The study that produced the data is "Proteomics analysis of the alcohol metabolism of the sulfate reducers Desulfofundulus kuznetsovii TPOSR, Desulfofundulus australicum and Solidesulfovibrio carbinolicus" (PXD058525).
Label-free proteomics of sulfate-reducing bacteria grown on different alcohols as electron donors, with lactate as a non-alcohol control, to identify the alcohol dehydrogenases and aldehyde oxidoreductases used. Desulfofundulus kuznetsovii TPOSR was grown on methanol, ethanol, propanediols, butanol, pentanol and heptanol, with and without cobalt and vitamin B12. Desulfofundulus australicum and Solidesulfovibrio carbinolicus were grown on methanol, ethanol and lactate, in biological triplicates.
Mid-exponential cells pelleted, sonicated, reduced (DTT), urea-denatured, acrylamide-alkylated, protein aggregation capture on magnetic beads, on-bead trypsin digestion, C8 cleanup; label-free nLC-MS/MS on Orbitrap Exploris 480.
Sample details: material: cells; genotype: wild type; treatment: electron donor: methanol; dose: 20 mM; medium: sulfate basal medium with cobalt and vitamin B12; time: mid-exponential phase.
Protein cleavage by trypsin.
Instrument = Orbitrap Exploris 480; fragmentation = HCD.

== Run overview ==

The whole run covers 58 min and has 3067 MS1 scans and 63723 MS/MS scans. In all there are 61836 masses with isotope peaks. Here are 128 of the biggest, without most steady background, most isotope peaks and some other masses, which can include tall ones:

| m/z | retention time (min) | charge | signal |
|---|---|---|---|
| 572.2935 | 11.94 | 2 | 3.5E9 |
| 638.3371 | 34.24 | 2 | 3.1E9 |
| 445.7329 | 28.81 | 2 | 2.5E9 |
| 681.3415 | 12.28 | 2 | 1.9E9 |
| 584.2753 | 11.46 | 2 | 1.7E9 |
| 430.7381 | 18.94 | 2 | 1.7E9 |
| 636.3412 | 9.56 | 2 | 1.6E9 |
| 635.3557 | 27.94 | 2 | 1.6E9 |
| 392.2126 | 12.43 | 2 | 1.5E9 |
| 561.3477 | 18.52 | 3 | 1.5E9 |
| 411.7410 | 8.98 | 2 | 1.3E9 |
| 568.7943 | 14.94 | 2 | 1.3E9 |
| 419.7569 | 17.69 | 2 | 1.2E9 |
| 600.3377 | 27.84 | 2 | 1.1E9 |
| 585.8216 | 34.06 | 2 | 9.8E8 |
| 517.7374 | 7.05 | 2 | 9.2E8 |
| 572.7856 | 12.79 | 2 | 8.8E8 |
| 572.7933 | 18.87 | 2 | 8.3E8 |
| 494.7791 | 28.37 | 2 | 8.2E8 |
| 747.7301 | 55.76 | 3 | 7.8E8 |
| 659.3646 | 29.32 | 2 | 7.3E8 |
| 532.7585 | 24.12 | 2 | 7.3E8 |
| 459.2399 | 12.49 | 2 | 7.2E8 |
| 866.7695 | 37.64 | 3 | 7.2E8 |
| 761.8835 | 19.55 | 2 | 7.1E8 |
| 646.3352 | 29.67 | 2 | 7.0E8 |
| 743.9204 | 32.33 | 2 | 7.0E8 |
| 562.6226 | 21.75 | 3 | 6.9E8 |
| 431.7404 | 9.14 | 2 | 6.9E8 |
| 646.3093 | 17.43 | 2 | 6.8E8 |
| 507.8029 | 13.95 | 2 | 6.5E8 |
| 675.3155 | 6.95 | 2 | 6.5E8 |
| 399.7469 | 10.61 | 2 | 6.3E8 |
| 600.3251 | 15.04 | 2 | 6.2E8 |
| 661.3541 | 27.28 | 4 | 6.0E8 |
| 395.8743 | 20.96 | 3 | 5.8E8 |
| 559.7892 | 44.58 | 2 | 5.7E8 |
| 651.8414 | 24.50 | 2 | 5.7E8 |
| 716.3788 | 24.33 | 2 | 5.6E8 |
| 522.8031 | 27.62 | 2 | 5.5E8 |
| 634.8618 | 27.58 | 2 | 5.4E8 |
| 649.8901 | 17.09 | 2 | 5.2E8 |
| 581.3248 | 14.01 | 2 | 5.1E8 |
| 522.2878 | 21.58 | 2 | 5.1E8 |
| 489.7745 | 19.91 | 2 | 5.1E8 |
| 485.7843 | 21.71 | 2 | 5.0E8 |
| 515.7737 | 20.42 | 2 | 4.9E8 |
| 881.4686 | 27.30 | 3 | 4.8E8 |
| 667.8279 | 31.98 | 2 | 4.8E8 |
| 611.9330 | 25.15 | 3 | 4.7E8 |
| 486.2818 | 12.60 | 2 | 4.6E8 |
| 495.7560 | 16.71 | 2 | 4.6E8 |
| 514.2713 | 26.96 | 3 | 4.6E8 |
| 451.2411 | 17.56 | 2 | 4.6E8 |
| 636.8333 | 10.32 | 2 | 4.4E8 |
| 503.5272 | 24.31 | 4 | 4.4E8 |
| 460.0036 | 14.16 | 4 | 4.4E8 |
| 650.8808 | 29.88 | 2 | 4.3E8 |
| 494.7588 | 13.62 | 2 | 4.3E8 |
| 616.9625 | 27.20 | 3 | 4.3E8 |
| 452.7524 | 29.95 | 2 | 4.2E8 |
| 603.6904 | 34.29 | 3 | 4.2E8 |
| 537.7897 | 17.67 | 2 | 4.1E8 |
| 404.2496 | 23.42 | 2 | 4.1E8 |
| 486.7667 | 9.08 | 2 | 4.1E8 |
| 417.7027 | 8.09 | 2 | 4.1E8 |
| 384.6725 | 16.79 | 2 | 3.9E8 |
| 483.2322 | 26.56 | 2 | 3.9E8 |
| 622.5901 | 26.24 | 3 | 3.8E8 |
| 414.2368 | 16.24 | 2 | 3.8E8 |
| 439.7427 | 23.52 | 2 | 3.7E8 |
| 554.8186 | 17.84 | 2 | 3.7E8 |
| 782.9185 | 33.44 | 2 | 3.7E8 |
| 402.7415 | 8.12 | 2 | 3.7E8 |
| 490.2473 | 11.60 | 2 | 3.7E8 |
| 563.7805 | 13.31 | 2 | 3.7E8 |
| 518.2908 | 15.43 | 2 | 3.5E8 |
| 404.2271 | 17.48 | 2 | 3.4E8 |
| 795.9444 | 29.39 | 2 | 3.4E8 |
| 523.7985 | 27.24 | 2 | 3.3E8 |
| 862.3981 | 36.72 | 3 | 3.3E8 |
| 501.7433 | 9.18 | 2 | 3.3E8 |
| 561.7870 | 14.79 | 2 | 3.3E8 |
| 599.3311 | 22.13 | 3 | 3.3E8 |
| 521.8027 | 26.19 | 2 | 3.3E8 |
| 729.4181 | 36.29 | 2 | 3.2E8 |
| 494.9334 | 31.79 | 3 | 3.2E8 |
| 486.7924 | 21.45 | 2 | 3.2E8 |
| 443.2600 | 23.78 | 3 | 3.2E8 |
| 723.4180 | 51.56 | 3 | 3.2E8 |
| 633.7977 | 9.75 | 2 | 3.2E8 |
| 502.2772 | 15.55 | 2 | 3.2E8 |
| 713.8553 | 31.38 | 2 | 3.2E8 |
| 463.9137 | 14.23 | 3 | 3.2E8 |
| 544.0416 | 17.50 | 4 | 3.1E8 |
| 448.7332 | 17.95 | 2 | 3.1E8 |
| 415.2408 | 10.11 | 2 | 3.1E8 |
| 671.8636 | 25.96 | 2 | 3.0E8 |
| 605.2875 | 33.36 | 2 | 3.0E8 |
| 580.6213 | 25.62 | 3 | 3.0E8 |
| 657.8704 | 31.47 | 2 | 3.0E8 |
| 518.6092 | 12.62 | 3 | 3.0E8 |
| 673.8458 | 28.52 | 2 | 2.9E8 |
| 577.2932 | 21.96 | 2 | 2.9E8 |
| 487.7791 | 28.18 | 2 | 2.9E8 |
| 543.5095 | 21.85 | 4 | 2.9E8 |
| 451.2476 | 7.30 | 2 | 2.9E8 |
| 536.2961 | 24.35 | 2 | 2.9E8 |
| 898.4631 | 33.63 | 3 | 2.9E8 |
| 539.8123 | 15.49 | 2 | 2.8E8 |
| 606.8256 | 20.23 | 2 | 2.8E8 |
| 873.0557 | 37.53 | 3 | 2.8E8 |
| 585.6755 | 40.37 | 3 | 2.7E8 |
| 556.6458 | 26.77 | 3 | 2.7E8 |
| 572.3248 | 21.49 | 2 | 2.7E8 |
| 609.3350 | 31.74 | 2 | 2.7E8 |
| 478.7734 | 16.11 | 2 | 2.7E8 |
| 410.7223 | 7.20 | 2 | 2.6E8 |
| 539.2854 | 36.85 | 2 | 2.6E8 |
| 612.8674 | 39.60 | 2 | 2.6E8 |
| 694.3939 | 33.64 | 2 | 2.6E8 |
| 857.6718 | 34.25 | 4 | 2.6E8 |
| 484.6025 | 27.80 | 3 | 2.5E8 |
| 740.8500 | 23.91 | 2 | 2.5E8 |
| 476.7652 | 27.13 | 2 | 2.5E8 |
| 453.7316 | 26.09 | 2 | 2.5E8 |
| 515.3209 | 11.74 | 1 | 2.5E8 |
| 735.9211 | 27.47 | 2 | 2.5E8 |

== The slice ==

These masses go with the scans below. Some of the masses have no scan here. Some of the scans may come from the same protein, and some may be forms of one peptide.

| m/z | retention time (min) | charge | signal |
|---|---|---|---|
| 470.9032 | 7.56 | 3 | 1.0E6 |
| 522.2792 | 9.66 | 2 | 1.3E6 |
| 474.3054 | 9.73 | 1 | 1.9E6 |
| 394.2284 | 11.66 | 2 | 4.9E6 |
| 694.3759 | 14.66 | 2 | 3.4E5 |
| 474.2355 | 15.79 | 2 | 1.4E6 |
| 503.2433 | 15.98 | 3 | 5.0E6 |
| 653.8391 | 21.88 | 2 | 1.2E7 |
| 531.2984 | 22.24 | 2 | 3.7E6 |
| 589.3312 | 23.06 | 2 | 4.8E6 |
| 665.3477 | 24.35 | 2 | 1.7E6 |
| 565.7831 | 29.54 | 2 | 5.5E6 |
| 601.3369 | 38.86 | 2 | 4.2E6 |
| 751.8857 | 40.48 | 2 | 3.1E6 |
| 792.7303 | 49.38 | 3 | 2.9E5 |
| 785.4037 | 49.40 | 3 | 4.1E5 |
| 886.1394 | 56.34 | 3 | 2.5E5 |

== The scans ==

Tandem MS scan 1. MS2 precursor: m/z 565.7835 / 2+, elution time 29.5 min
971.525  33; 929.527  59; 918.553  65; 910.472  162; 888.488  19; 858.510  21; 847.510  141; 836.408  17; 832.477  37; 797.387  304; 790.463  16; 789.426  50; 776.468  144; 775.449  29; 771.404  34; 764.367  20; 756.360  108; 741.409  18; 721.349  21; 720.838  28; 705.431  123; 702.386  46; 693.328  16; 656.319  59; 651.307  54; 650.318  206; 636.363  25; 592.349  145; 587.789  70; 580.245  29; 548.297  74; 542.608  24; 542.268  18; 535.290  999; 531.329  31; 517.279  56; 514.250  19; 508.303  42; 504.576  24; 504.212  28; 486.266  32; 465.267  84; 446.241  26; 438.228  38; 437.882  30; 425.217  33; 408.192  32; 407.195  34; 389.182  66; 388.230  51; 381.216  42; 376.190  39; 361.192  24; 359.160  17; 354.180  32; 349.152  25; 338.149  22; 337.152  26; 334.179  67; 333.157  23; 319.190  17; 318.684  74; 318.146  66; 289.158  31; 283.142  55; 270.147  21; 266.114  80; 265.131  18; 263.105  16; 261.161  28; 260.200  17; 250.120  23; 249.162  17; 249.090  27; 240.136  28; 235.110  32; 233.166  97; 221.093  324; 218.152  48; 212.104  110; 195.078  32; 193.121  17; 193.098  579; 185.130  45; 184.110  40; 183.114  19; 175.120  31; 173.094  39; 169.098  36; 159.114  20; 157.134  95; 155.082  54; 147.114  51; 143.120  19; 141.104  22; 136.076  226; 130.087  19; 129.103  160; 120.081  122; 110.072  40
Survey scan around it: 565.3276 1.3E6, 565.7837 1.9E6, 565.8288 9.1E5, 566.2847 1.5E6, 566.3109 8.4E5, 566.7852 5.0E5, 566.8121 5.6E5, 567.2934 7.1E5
Possible peptides:
* GYLFDPGYAK - 99%
Peak labels:
- F immonium, 120.081
- y1-H2O, 129.103
- y1-NH3, 130.087
- Y immonium, 136.076
- y1, 147.114
- internal PG, 155.082
- a2, 193.098
- y2, 218.152
- b2, 221.093
- internal LF-CO, 233.166
- internal YA, 235.110
- internal LF, 261.161
- internal FD, 263.105
- internal PGY, 318.146
- b3, 334.179
- internal LFD, 376.190
- y3, 381.216
- internal PGYA, 389.182
- y5, 535.290
- y6, 650.318
- b6, 693.328
- y7, 797.387
- y8, 910.472

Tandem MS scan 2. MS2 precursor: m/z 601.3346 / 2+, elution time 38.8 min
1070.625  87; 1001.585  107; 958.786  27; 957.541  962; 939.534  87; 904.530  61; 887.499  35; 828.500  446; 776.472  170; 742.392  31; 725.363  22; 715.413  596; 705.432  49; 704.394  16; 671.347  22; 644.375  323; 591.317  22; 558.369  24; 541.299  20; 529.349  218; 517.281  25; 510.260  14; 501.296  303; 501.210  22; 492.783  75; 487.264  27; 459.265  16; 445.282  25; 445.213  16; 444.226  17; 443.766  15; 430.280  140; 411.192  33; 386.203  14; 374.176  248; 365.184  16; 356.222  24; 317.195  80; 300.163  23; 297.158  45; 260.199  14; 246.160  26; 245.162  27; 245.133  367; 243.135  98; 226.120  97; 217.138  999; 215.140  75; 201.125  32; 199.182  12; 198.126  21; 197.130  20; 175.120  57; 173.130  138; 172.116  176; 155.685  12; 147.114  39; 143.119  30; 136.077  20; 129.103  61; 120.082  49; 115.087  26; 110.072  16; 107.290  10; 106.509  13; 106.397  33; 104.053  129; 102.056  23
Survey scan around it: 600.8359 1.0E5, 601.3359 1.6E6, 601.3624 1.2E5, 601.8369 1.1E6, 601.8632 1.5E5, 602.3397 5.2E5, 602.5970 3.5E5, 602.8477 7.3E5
Possible peptides:
* MIELADVLAAR - 99%
Peak labels:
- E immonium, 102.056
- M immonium, 104.053
- y1, 175.120
- internal IE-CO, 215.140
- a2, 217.138
- internal IE, 243.135
- b2, 245.133
- y2, 246.160
- y3, 317.195
- internal IEL, 356.222
- b3, 374.176
- y4, 430.280
- a4, 459.265
- b4, 487.264
- y5, 529.349
- y6, 644.375
- y7, 715.413
- y8, 828.500
- y9-H2O, 939.534
- y9, 957.541
- y10, 1070.625

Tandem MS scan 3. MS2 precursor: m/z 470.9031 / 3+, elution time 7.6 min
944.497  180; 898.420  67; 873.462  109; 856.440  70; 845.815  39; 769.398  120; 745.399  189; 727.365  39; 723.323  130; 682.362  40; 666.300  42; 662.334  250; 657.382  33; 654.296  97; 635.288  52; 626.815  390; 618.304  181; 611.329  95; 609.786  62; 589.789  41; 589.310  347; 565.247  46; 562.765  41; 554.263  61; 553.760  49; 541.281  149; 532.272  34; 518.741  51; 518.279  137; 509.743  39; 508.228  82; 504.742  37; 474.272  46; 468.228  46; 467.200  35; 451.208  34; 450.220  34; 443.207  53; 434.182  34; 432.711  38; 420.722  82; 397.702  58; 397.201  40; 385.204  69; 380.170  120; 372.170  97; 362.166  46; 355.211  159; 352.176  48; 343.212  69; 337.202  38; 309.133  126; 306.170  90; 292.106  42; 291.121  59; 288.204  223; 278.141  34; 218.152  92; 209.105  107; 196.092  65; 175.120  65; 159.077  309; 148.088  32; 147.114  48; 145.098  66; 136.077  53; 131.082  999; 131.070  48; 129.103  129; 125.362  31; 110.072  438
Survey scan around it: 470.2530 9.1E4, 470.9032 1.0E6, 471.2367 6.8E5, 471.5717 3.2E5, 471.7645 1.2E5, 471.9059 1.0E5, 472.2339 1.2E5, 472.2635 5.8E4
Possible peptides:
* SAGNHAQGVAYHAK - 99%
Peak labels:
- H immonium, 110.072
- y1-H2O, 129.103
- a2, 131.082
- Y immonium, 136.077
- y1, 147.114
- b2, 159.077
- internal HA, 209.105
- y2, 218.152
- internal GNH, 309.133
- y3-H2O, 337.202
- y3, 355.211
- b8^2+, 362.166
- internal AYH, 372.170
- internal AGNH, 380.170
- internal AYHA, 443.207
- internal NHAQ, 451.208
- b5, 467.200
- y4, 518.279
- y10^2+, 541.281
- y5, 589.310
- y11-NH3^2+, 589.789
- y12-NH3^2+, 618.304
- y12^2+, 626.815
- y13^2+, 662.334
- b7, 666.300
- b8, 723.323
- y7, 745.399
- y8-NH3, 856.440
- y8, 873.462
- y9, 944.497

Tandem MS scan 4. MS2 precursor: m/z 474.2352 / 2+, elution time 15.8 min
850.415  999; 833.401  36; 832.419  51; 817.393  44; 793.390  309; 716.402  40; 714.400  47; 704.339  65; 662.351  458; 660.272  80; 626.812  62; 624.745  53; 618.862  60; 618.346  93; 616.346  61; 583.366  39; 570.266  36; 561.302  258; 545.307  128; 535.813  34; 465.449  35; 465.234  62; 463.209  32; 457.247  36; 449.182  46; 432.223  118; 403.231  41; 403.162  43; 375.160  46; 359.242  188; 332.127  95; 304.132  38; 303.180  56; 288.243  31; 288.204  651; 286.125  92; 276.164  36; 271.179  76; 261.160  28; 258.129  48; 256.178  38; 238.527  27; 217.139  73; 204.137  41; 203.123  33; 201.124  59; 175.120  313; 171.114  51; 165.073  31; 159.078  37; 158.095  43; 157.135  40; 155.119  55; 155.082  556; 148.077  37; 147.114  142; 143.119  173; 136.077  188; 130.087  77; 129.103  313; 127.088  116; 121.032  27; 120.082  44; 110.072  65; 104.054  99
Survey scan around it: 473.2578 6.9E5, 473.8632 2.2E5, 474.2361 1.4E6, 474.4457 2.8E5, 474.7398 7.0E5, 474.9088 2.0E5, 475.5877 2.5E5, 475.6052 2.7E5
Possible peptides:
* PGMTSADLR - 99%
Peak labels:
- M immonium, 104.054
- a2, 127.088
- b2, 155.082
- y1-NH3, 158.095
- internal SA, 159.078
- y1, 175.120
- a3, 258.129
- y2-NH3, 271.179
- b3, 286.125
- y2, 288.204
- y3, 403.231
- y4-NH3, 457.247
- precursor-H2O^2+, 465.234
- y5, 561.302
- b7, 660.272
- y6, 662.351
- y7, 793.390
- y8, 850.415

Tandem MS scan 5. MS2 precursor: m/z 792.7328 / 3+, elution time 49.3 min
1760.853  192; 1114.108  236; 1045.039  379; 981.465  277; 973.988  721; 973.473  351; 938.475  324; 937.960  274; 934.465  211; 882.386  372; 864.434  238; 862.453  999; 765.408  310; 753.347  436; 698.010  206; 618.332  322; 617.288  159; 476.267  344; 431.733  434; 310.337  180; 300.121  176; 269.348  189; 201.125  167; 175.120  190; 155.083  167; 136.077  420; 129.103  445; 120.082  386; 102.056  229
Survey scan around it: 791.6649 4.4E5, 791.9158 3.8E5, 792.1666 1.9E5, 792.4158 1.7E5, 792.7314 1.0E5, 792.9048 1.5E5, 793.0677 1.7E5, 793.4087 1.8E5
Possible peptides:
* DTTIAFVENLPGYAPFAAPGFR, carrying a sodium ion in place of a proton (+21.982 Da) at an undetermined site - 40%
* other - 60%
Peak labels:
- F immonium, 120.082
- Y immonium, 136.077
- internal PG, 155.083
- y1, 175.120
- b3-H2O, 300.121
- y8^2+, 431.733
- y4, 476.267
- y6, 618.332
- y7, 765.408
- y8, 862.453
- y16^2+, 864.434
- y17^2+, 937.960
- y18^2+, 973.473

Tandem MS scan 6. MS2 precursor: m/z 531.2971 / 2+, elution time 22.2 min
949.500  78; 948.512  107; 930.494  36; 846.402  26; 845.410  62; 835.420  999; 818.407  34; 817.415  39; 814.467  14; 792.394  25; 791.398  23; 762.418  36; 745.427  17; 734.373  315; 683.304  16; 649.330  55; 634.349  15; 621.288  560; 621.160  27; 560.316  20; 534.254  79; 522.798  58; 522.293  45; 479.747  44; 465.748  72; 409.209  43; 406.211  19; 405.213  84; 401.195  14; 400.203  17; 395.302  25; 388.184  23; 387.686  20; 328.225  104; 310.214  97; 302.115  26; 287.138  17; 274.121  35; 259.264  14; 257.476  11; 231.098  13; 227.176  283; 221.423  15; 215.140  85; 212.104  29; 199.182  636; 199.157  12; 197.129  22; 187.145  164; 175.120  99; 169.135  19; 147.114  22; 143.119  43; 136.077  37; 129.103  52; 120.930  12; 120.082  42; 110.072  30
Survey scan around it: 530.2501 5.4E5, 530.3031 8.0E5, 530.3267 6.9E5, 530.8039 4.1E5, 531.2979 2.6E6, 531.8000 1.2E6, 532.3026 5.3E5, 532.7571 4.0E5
Possible peptides:
* LLTLSETER - 99%
Peak labels:
- y1, 175.120
- internal LT-CO, 187.145
- internal LT-H2O, 197.129
- a2, 199.182
- internal LT, 215.140
- b2, 227.176
- internal ET, 231.098
- y2-NH3, 287.138
- b3-H2O, 310.214
- b3, 328.225
- y3-NH3, 388.184
- y3, 405.213
- y7-H2O^2+, 409.209
- y8-H2O^2+, 465.748
- precursor-H2O^2+, 522.293
- precursor-H2O^2+ M+1, 522.798
- y4, 534.254
- y5, 621.288
- y6, 734.373
- y7-H2O, 817.415
- y7, 835.420
- y8-H2O, 930.494
- y8, 948.512

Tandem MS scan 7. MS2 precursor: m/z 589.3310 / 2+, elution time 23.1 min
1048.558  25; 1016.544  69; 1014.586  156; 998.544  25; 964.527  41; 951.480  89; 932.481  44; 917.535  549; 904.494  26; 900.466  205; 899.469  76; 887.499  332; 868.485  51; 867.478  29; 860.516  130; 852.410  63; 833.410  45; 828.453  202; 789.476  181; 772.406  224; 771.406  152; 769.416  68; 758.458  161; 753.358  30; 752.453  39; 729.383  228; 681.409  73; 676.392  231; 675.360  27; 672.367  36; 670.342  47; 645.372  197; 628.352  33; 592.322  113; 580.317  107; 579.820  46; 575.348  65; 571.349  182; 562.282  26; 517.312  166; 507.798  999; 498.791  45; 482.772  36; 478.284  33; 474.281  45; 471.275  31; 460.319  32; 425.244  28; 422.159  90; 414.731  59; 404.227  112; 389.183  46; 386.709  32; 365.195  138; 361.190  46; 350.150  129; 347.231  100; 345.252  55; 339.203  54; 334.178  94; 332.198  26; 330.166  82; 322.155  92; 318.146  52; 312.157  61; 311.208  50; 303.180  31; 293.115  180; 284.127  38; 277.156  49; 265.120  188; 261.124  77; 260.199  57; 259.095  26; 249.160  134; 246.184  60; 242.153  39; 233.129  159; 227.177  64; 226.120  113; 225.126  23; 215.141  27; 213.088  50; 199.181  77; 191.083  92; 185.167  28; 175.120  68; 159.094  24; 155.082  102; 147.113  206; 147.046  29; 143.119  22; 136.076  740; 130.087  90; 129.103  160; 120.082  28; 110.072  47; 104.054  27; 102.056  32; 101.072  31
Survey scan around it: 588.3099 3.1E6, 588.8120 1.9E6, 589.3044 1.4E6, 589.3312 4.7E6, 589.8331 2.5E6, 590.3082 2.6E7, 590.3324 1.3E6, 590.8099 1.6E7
Possible peptides:
* YPGALTTEVVK - 99%
Peak labels:
- E immonium, 102.056
- y1-H2O, 129.103
- y1-NH3, 130.087
- Y immonium, 136.076
- y1, 147.113
- internal PGA, 226.120
- a2, 233.129
- internal GAL, 242.153
- y2, 246.184
- b2, 261.124
- internal TEV-H2O, 312.157
- b3, 318.146
- internal TEV, 330.166
- internal PGAL, 339.203
- y3, 345.252
- a4, 361.190
- b4, 389.183
- y10-H2O^2+, 498.791
- y10^2+, 507.798
- y5, 575.348
- y6, 676.392
- y7, 789.476
- b8, 833.410
- y8, 860.516
- y9, 917.535
- b9, 932.481
- y10, 1014.586
Likely also present: YEELQITAGR/2 at m/z 590.31, with y1 175.120, b2 293.115, y3 303.180, y4 404.227, b3 422.159, y5 517.312, y6 645.372, y7 758.458, y8 887.499, y9 1016.544

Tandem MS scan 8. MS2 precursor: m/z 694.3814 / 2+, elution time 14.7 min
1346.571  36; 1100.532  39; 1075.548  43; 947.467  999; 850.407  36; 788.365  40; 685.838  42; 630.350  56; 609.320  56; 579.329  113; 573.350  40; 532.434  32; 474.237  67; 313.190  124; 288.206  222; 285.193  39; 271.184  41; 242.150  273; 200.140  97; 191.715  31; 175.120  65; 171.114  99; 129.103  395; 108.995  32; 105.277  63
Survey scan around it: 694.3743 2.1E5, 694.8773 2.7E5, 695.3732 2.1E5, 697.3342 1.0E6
Relative to scan 4, this peptide measures about 440.29 Da heavier. The peaks in common include scan 4's y1, y2 and y8.
Possible peptides:
* AVAAKPGMTSADLR - 90%
Peak labels:
- b2, 171.114
- y1, 175.120
- internal AK, 200.140
- b3, 242.150
- a4, 285.193
- y2, 288.206
- b4, 313.190
- y9^2+, 474.237
- y12^2+, 609.320
- y8, 850.407
- y9, 947.467
- y10, 1075.548
- b12, 1100.532

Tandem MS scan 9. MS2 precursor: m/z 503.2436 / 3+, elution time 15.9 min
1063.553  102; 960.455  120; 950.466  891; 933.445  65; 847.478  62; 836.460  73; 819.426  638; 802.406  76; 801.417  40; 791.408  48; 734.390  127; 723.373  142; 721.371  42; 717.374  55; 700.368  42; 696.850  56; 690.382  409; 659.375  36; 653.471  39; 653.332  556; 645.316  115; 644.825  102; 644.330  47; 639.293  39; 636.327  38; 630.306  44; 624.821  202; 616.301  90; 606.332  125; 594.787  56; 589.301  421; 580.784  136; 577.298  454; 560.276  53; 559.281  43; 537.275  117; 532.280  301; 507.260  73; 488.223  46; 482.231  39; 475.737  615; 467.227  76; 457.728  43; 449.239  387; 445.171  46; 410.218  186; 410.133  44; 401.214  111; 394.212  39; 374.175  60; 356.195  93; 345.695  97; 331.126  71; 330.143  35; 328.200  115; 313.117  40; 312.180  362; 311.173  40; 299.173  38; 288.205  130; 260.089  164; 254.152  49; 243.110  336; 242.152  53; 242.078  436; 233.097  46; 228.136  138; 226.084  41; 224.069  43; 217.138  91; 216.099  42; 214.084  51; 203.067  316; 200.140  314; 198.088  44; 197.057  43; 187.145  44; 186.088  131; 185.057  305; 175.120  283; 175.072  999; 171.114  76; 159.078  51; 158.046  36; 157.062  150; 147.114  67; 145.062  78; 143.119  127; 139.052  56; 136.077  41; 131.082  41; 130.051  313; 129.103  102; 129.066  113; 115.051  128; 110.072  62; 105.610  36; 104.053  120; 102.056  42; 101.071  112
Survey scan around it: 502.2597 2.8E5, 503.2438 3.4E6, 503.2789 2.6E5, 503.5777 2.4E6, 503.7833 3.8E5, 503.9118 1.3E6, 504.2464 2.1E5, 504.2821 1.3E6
Possible peptides:
* DSGANIMEIQHHR - 99%
Peak labels:
- Q immonium, 101.071
- E immonium, 102.056
- M immonium, 104.053
- H immonium, 110.072
- internal GA, 129.066
- internal SG, 145.062
- a2, 175.072
- y1, 175.120
- b2-H2O, 185.057
- internal AN, 186.088
- internal SGA-H2O, 198.088
- internal NI-CO, 200.140
- b2, 203.067
- internal SGA, 216.099
- internal NI, 228.136
- b3-H2O, 242.078
- internal IQ, 242.152
- internal GAN, 243.110
- b3, 260.089
- internal ANI, 299.173
- y2, 312.180
- b4-H2O, 313.117
- internal SGAN, 330.143
- b4, 331.126
- y5^2+, 345.695
- internal GANI, 356.195
- internal IME, 374.175
- y6-H2O^2+, 401.214
- y6^2+, 410.218
- b5, 445.171
- y3, 449.239
- y7-NH3^2+, 467.227
- y7^2+, 475.737
- internal NIME, 488.223
- y8^2+, 532.280
- y4-NH3, 560.276
- y4, 577.298
- y9-NH3^2+, 580.784
- y9^2+, 589.301
- y10-NH3^2+, 616.301
- y10^2+, 624.821
- y11-H2O^2+, 644.330
- y11^2+, 653.332
- y5, 690.382
- y12^2+, 696.850
- y6-H2O, 801.417
- y6-NH3, 802.406
- y6, 819.426
- y7-NH3, 933.445
- y7, 950.466
- y8, 1063.553

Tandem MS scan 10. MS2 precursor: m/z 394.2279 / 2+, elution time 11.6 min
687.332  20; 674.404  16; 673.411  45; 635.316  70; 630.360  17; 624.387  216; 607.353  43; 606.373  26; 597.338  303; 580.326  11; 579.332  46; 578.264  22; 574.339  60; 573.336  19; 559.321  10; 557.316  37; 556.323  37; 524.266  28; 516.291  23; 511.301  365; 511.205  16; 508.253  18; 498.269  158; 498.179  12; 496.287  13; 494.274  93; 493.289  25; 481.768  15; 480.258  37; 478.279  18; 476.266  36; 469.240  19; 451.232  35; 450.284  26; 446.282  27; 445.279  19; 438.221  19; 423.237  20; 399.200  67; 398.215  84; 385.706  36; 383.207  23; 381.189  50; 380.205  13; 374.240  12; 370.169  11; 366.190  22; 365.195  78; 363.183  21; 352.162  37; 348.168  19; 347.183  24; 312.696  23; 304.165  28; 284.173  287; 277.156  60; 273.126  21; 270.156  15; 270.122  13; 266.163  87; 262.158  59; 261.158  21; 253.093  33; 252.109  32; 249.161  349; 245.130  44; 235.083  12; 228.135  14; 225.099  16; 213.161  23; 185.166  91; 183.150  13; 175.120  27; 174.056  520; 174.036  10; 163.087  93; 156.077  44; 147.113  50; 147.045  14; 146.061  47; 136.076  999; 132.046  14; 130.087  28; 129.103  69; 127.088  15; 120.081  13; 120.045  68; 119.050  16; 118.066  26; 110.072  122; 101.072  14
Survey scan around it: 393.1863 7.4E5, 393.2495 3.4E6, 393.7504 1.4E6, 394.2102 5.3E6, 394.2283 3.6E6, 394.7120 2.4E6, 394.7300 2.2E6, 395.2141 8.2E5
Possible peptides:
* ERGALNK - 40%
* other - 60%
Peak labels:
- y1-H2O, 129.103
- y1-NH3, 130.087
- y1, 147.113
- y2, 261.158
- y3, 374.240
- precursor-NH3^2+, 385.706
- y4, 445.279

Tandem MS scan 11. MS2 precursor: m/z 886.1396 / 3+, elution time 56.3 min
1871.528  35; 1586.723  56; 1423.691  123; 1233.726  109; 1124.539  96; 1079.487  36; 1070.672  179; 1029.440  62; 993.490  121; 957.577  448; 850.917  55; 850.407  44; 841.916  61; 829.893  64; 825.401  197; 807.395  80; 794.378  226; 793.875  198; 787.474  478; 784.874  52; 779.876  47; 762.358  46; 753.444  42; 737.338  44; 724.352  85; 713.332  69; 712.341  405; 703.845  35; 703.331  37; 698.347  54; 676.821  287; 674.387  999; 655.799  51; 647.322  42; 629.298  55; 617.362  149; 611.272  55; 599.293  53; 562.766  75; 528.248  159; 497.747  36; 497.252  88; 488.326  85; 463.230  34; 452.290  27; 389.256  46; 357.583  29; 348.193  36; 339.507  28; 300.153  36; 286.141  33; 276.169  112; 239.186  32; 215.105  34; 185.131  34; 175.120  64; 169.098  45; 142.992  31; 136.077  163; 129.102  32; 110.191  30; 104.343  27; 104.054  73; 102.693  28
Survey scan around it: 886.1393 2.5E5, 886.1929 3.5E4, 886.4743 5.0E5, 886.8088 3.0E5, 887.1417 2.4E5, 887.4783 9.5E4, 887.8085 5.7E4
Possible peptides:
* IGHMGDITPAMLDAYLAVLGEVLTR - 99%
Peak labels:
- M immonium, 104.054
- Y immonium, 136.077
- internal PA, 169.098
- y1, 175.120
- internal LA, 185.131
- y2, 276.169
- internal GDI, 286.141
- internal AYL, 348.193
- y3, 389.256
- y4, 488.326
- b10^2+, 497.252
- b11^2+, 562.766
- internal PAMLDA, 599.293
- b6, 611.272
- y5, 617.362
- y6, 674.387
- b13^2+, 676.821
- b14-H2O^2+, 703.331
- b14^2+, 712.341
- b7, 724.352
- b15-H2O^2+, 784.874
- y7, 787.474
- b15^2+, 793.875
- b15^2+ M+1, 794.378
- b8-H2O, 807.395
- b8, 825.401
- b16^2+, 850.407
- y9, 957.577
- b10, 993.490
- y10, 1070.672
- b11, 1124.539
- y11, 1233.726
- b14, 1423.691
- b15, 1586.723

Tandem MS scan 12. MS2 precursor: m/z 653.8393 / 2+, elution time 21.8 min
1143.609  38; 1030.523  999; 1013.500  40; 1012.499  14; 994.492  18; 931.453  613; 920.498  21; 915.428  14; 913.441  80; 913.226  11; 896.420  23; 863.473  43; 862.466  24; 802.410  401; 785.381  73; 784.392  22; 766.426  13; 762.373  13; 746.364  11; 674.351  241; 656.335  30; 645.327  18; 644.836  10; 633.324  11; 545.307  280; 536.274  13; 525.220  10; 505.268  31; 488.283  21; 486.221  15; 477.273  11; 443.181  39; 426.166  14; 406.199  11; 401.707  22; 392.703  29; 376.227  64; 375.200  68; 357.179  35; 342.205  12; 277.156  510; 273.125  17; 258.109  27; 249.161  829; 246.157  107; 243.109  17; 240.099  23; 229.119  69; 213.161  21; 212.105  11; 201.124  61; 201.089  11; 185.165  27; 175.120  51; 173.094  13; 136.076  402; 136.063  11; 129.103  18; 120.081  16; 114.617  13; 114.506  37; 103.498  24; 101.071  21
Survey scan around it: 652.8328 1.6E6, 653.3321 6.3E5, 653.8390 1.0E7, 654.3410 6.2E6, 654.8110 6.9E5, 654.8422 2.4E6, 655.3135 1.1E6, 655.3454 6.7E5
Possible peptides:
* YIVEQEGLEAR - 99%
Peak labels:
- Q immonium, 101.071
- Y immonium, 136.076
- internal EA-CO, 173.094
- y1, 175.120
- internal IV-CO, 185.165
- internal EA, 201.089
- internal VE-CO, 201.124
- internal IV, 213.161
- internal VE, 229.119
- internal EQ-H2O, 240.099
- y2, 246.157
- a2, 249.161
- internal EQ, 258.109
- b2, 277.156
- internal IVE, 342.205
- internal VEQ, 357.179
- y3, 375.200
- b3, 376.227
- y7-H2O^2+, 392.703
- y7^2+, 401.707
- a4, 477.273
- internal VEQE, 486.221
- y4, 488.283
- b4, 505.268
- y5, 545.307
- b5, 633.324
- precursor-H2O^2+, 644.836
- precursor-NH3^2+, 645.327
- y6-H2O, 656.335
- y6, 674.351
- b6, 762.373
- y7-H2O, 784.392
- y7-NH3, 785.381
- y7, 802.410
- y8-H2O, 913.441
- y8, 931.453
- y9-H2O, 1012.499
- y9-NH3, 1013.500
- y9, 1030.523
- y10, 1143.609

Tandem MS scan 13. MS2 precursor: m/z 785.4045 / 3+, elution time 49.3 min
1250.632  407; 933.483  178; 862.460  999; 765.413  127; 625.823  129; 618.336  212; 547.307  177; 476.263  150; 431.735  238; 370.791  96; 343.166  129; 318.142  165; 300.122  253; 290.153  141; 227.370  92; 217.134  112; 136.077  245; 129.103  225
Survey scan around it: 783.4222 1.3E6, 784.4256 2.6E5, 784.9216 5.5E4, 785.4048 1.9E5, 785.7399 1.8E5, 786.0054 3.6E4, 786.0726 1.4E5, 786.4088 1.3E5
Possible peptides:
* DTTIAFVENLPGYAPFAAPGFR - 90%
Peak labels:
- Y immonium, 136.077
- internal FAA, 290.153
- b3-H2O, 300.122
- y8^2+, 431.735
- y4, 476.263
- y5, 547.307
- y6, 618.336
- y12^2+, 625.823
- y7, 765.413
- y8, 862.460
- y9, 933.483
- y12, 1250.632

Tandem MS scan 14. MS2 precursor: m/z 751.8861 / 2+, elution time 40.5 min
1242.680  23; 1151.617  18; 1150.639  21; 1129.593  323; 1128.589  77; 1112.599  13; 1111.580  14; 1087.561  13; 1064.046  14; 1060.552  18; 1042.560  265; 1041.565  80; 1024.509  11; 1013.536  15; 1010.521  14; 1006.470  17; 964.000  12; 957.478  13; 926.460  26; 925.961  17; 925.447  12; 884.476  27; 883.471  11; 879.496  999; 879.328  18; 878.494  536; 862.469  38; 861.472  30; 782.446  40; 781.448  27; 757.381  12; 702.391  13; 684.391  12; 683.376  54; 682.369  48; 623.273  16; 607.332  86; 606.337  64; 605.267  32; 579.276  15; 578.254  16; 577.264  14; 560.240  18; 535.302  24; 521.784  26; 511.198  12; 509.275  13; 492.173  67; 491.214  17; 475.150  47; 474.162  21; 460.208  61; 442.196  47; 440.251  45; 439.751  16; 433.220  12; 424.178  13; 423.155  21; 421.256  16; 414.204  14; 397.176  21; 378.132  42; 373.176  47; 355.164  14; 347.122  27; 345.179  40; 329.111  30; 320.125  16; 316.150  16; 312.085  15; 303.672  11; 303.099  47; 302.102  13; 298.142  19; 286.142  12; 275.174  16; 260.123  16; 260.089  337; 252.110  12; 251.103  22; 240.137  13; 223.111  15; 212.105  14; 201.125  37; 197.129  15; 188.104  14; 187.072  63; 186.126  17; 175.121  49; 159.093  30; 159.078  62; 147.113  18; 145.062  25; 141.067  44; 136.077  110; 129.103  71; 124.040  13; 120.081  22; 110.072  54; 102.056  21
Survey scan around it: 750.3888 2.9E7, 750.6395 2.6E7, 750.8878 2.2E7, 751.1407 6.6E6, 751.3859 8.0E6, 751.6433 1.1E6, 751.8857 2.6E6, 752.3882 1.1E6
Possible peptides: unassigned
Several fragments fit a peptide of similar m/z: SGDLSYPVFNFVR/2 at m/z 750.88, with b2 145.062, y1 175.121, b3 260.089, y3 421.256, y4 535.302, y5 682.369, y7 878.494, y9 1128.589

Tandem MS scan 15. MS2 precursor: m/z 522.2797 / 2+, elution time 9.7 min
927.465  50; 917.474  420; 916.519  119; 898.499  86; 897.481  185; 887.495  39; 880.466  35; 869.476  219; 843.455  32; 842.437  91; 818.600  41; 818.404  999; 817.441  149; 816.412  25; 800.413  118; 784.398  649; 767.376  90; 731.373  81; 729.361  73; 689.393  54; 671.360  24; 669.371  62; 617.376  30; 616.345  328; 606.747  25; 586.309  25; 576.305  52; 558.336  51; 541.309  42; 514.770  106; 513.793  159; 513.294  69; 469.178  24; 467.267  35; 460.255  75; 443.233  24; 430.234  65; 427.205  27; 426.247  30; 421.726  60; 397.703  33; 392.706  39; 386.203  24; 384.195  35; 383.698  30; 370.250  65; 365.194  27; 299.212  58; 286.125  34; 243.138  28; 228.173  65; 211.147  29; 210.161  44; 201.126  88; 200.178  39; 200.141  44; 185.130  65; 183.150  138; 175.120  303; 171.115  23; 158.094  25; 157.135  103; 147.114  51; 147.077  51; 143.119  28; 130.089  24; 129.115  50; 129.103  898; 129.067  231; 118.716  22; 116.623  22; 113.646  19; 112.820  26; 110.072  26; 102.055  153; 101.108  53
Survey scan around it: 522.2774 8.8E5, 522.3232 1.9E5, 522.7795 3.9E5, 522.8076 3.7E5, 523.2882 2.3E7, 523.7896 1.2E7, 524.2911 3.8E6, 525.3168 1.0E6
Possible peptides: none found

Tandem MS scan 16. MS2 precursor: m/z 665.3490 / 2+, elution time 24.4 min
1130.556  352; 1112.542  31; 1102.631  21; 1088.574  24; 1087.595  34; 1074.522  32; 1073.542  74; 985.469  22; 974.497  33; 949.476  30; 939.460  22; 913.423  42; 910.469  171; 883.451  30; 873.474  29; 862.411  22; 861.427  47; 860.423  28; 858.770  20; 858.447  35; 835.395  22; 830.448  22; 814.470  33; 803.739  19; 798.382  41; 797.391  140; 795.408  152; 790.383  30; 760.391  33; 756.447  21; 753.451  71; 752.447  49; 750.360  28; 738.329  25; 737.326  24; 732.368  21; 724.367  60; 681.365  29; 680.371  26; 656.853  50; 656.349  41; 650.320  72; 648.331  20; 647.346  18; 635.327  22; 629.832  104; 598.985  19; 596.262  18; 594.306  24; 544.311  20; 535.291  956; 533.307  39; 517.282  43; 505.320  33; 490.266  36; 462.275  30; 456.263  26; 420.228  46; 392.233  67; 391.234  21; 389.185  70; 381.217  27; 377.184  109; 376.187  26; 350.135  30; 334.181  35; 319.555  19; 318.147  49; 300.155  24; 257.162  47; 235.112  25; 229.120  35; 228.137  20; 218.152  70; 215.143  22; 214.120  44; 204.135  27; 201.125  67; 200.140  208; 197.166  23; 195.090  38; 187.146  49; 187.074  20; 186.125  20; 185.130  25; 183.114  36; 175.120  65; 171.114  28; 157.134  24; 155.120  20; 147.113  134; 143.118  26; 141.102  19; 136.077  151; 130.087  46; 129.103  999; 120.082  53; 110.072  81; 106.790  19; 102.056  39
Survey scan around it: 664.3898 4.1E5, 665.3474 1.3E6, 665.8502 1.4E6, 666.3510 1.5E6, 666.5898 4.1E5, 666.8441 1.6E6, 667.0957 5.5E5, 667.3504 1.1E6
Against scan 1, this peptide measures about 199.13 Da heavier. The peaks in common include scan 1's y1, y2, y3, y5, y6, y7 and y8. Moved by the same mass: that scan's b2 to 420.228 (b4 here), b3 to 533.307 (b5 here).
Possible peptides:
* AKGYLFDPGYAK - 99%
Peak labels:
- F immonium, 120.082
- y1-H2O, 129.103
- y1-NH3, 130.087
- Y immonium, 136.077
- y1, 147.113
- b2-NH3, 183.114
- internal KG, 186.125
- b2, 200.140
- y2-NH3, 201.125
- y2, 218.152
- b3, 257.162
- internal PGY, 318.147
- internal LFD, 376.187
- y3, 381.217
- internal PGYA, 389.185
- a4, 392.233
- b4, 420.228
- internal KGYL, 462.275
- a5, 505.320
- b5, 533.307
- y5, 535.291
- y11^2+, 629.832
- y6, 650.320
- precursor-H2O^2+, 656.349
- precursor-H2O^2+ M+1, 656.853
- b6, 680.371
- b7, 795.408
- y7, 797.391
- y8, 910.469
- b9, 949.476
- y9, 1073.542
- b10, 1112.542
- y10, 1130.556

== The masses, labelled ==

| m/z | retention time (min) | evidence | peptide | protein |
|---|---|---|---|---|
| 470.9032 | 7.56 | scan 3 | SAGNHAQGVAYHAK | Threonine ammonia-lyase (A0A4P6HPA5) |
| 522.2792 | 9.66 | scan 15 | unlabelled | - |
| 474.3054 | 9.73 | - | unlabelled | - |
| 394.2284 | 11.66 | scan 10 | ERGALNK (only a guess) | Threonine ammonia-lyase (A0A4P6HPA5), if the peptide is right |
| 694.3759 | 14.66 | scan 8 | AVAAKPGMTSADLR | Aminotransferase (A0A4P6HHU7) |
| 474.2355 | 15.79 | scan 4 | PGMTSADLR | Aminotransferase (A0A4P6HHU7) |
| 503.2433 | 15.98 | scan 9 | DSGANIMEIQHHR | Threonine ammonia-lyase (A0A4P6HPA5) |
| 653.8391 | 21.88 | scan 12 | YIVEQEGLEAR | Aminotransferase (A0A4P6HHU7) |
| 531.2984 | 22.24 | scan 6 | LLTLSETER | Threonine ammonia-lyase (A0A4P6HPA5) |
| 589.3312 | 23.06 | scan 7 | YPGALTTEVVK | Threonine ammonia-lyase (A0A4P6HPA5) |
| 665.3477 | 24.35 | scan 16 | AKGYLFDPGYAK | Aminotransferase (A0A4P6HHU7) |
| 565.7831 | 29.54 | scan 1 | GYLFDPGYAK | Aminotransferase (A0A4P6HHU7) |
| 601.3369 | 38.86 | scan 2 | MIELADVLAAR | Threonine ammonia-lyase (A0A4P6HPA5) |
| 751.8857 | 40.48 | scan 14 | unlabelled | - |
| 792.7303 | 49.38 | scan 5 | DTTIAFVENLPGYAPFAAPGFR and a sodium ion in place of a proton (+21.982 Da), position not fixed by the fragments (only a guess) | Aminotransferase (A0A4P6HHU7), if the peptide is right |
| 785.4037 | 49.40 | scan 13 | DTTIAFVENLPGYAPFAAPGFR | Aminotransferase (A0A4P6HHU7) |
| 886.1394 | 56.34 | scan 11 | IGHMGDITPAMLDAYLAVLGEVLTR | Aminotransferase (A0A4P6HHU7) |

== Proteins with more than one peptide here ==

- Scans 1, 4, 8, 11, 12, 13 and 16: 7 peptides of Aminotransferase (C3Y92_05375, A0A4P6HHU7, Solidesulfovibrio carbinolicus). These scans cover residues 259-269, 278-299, 305-318, 326-337 and 353-377 of its 377 residues. Scan 5 may belong here too.
- Scans 2, 3, 6, 7 and 9: 5 peptides of Threonine ammonia-lyase (C3Y92_17470, A0A4P6HPA5, Solidesulfovibrio carbinolicus). These scans cover residues 1-11, 59-67, 75-88, 233-243 and 346-358 of its 399 residues. Scan 10 may belong here too.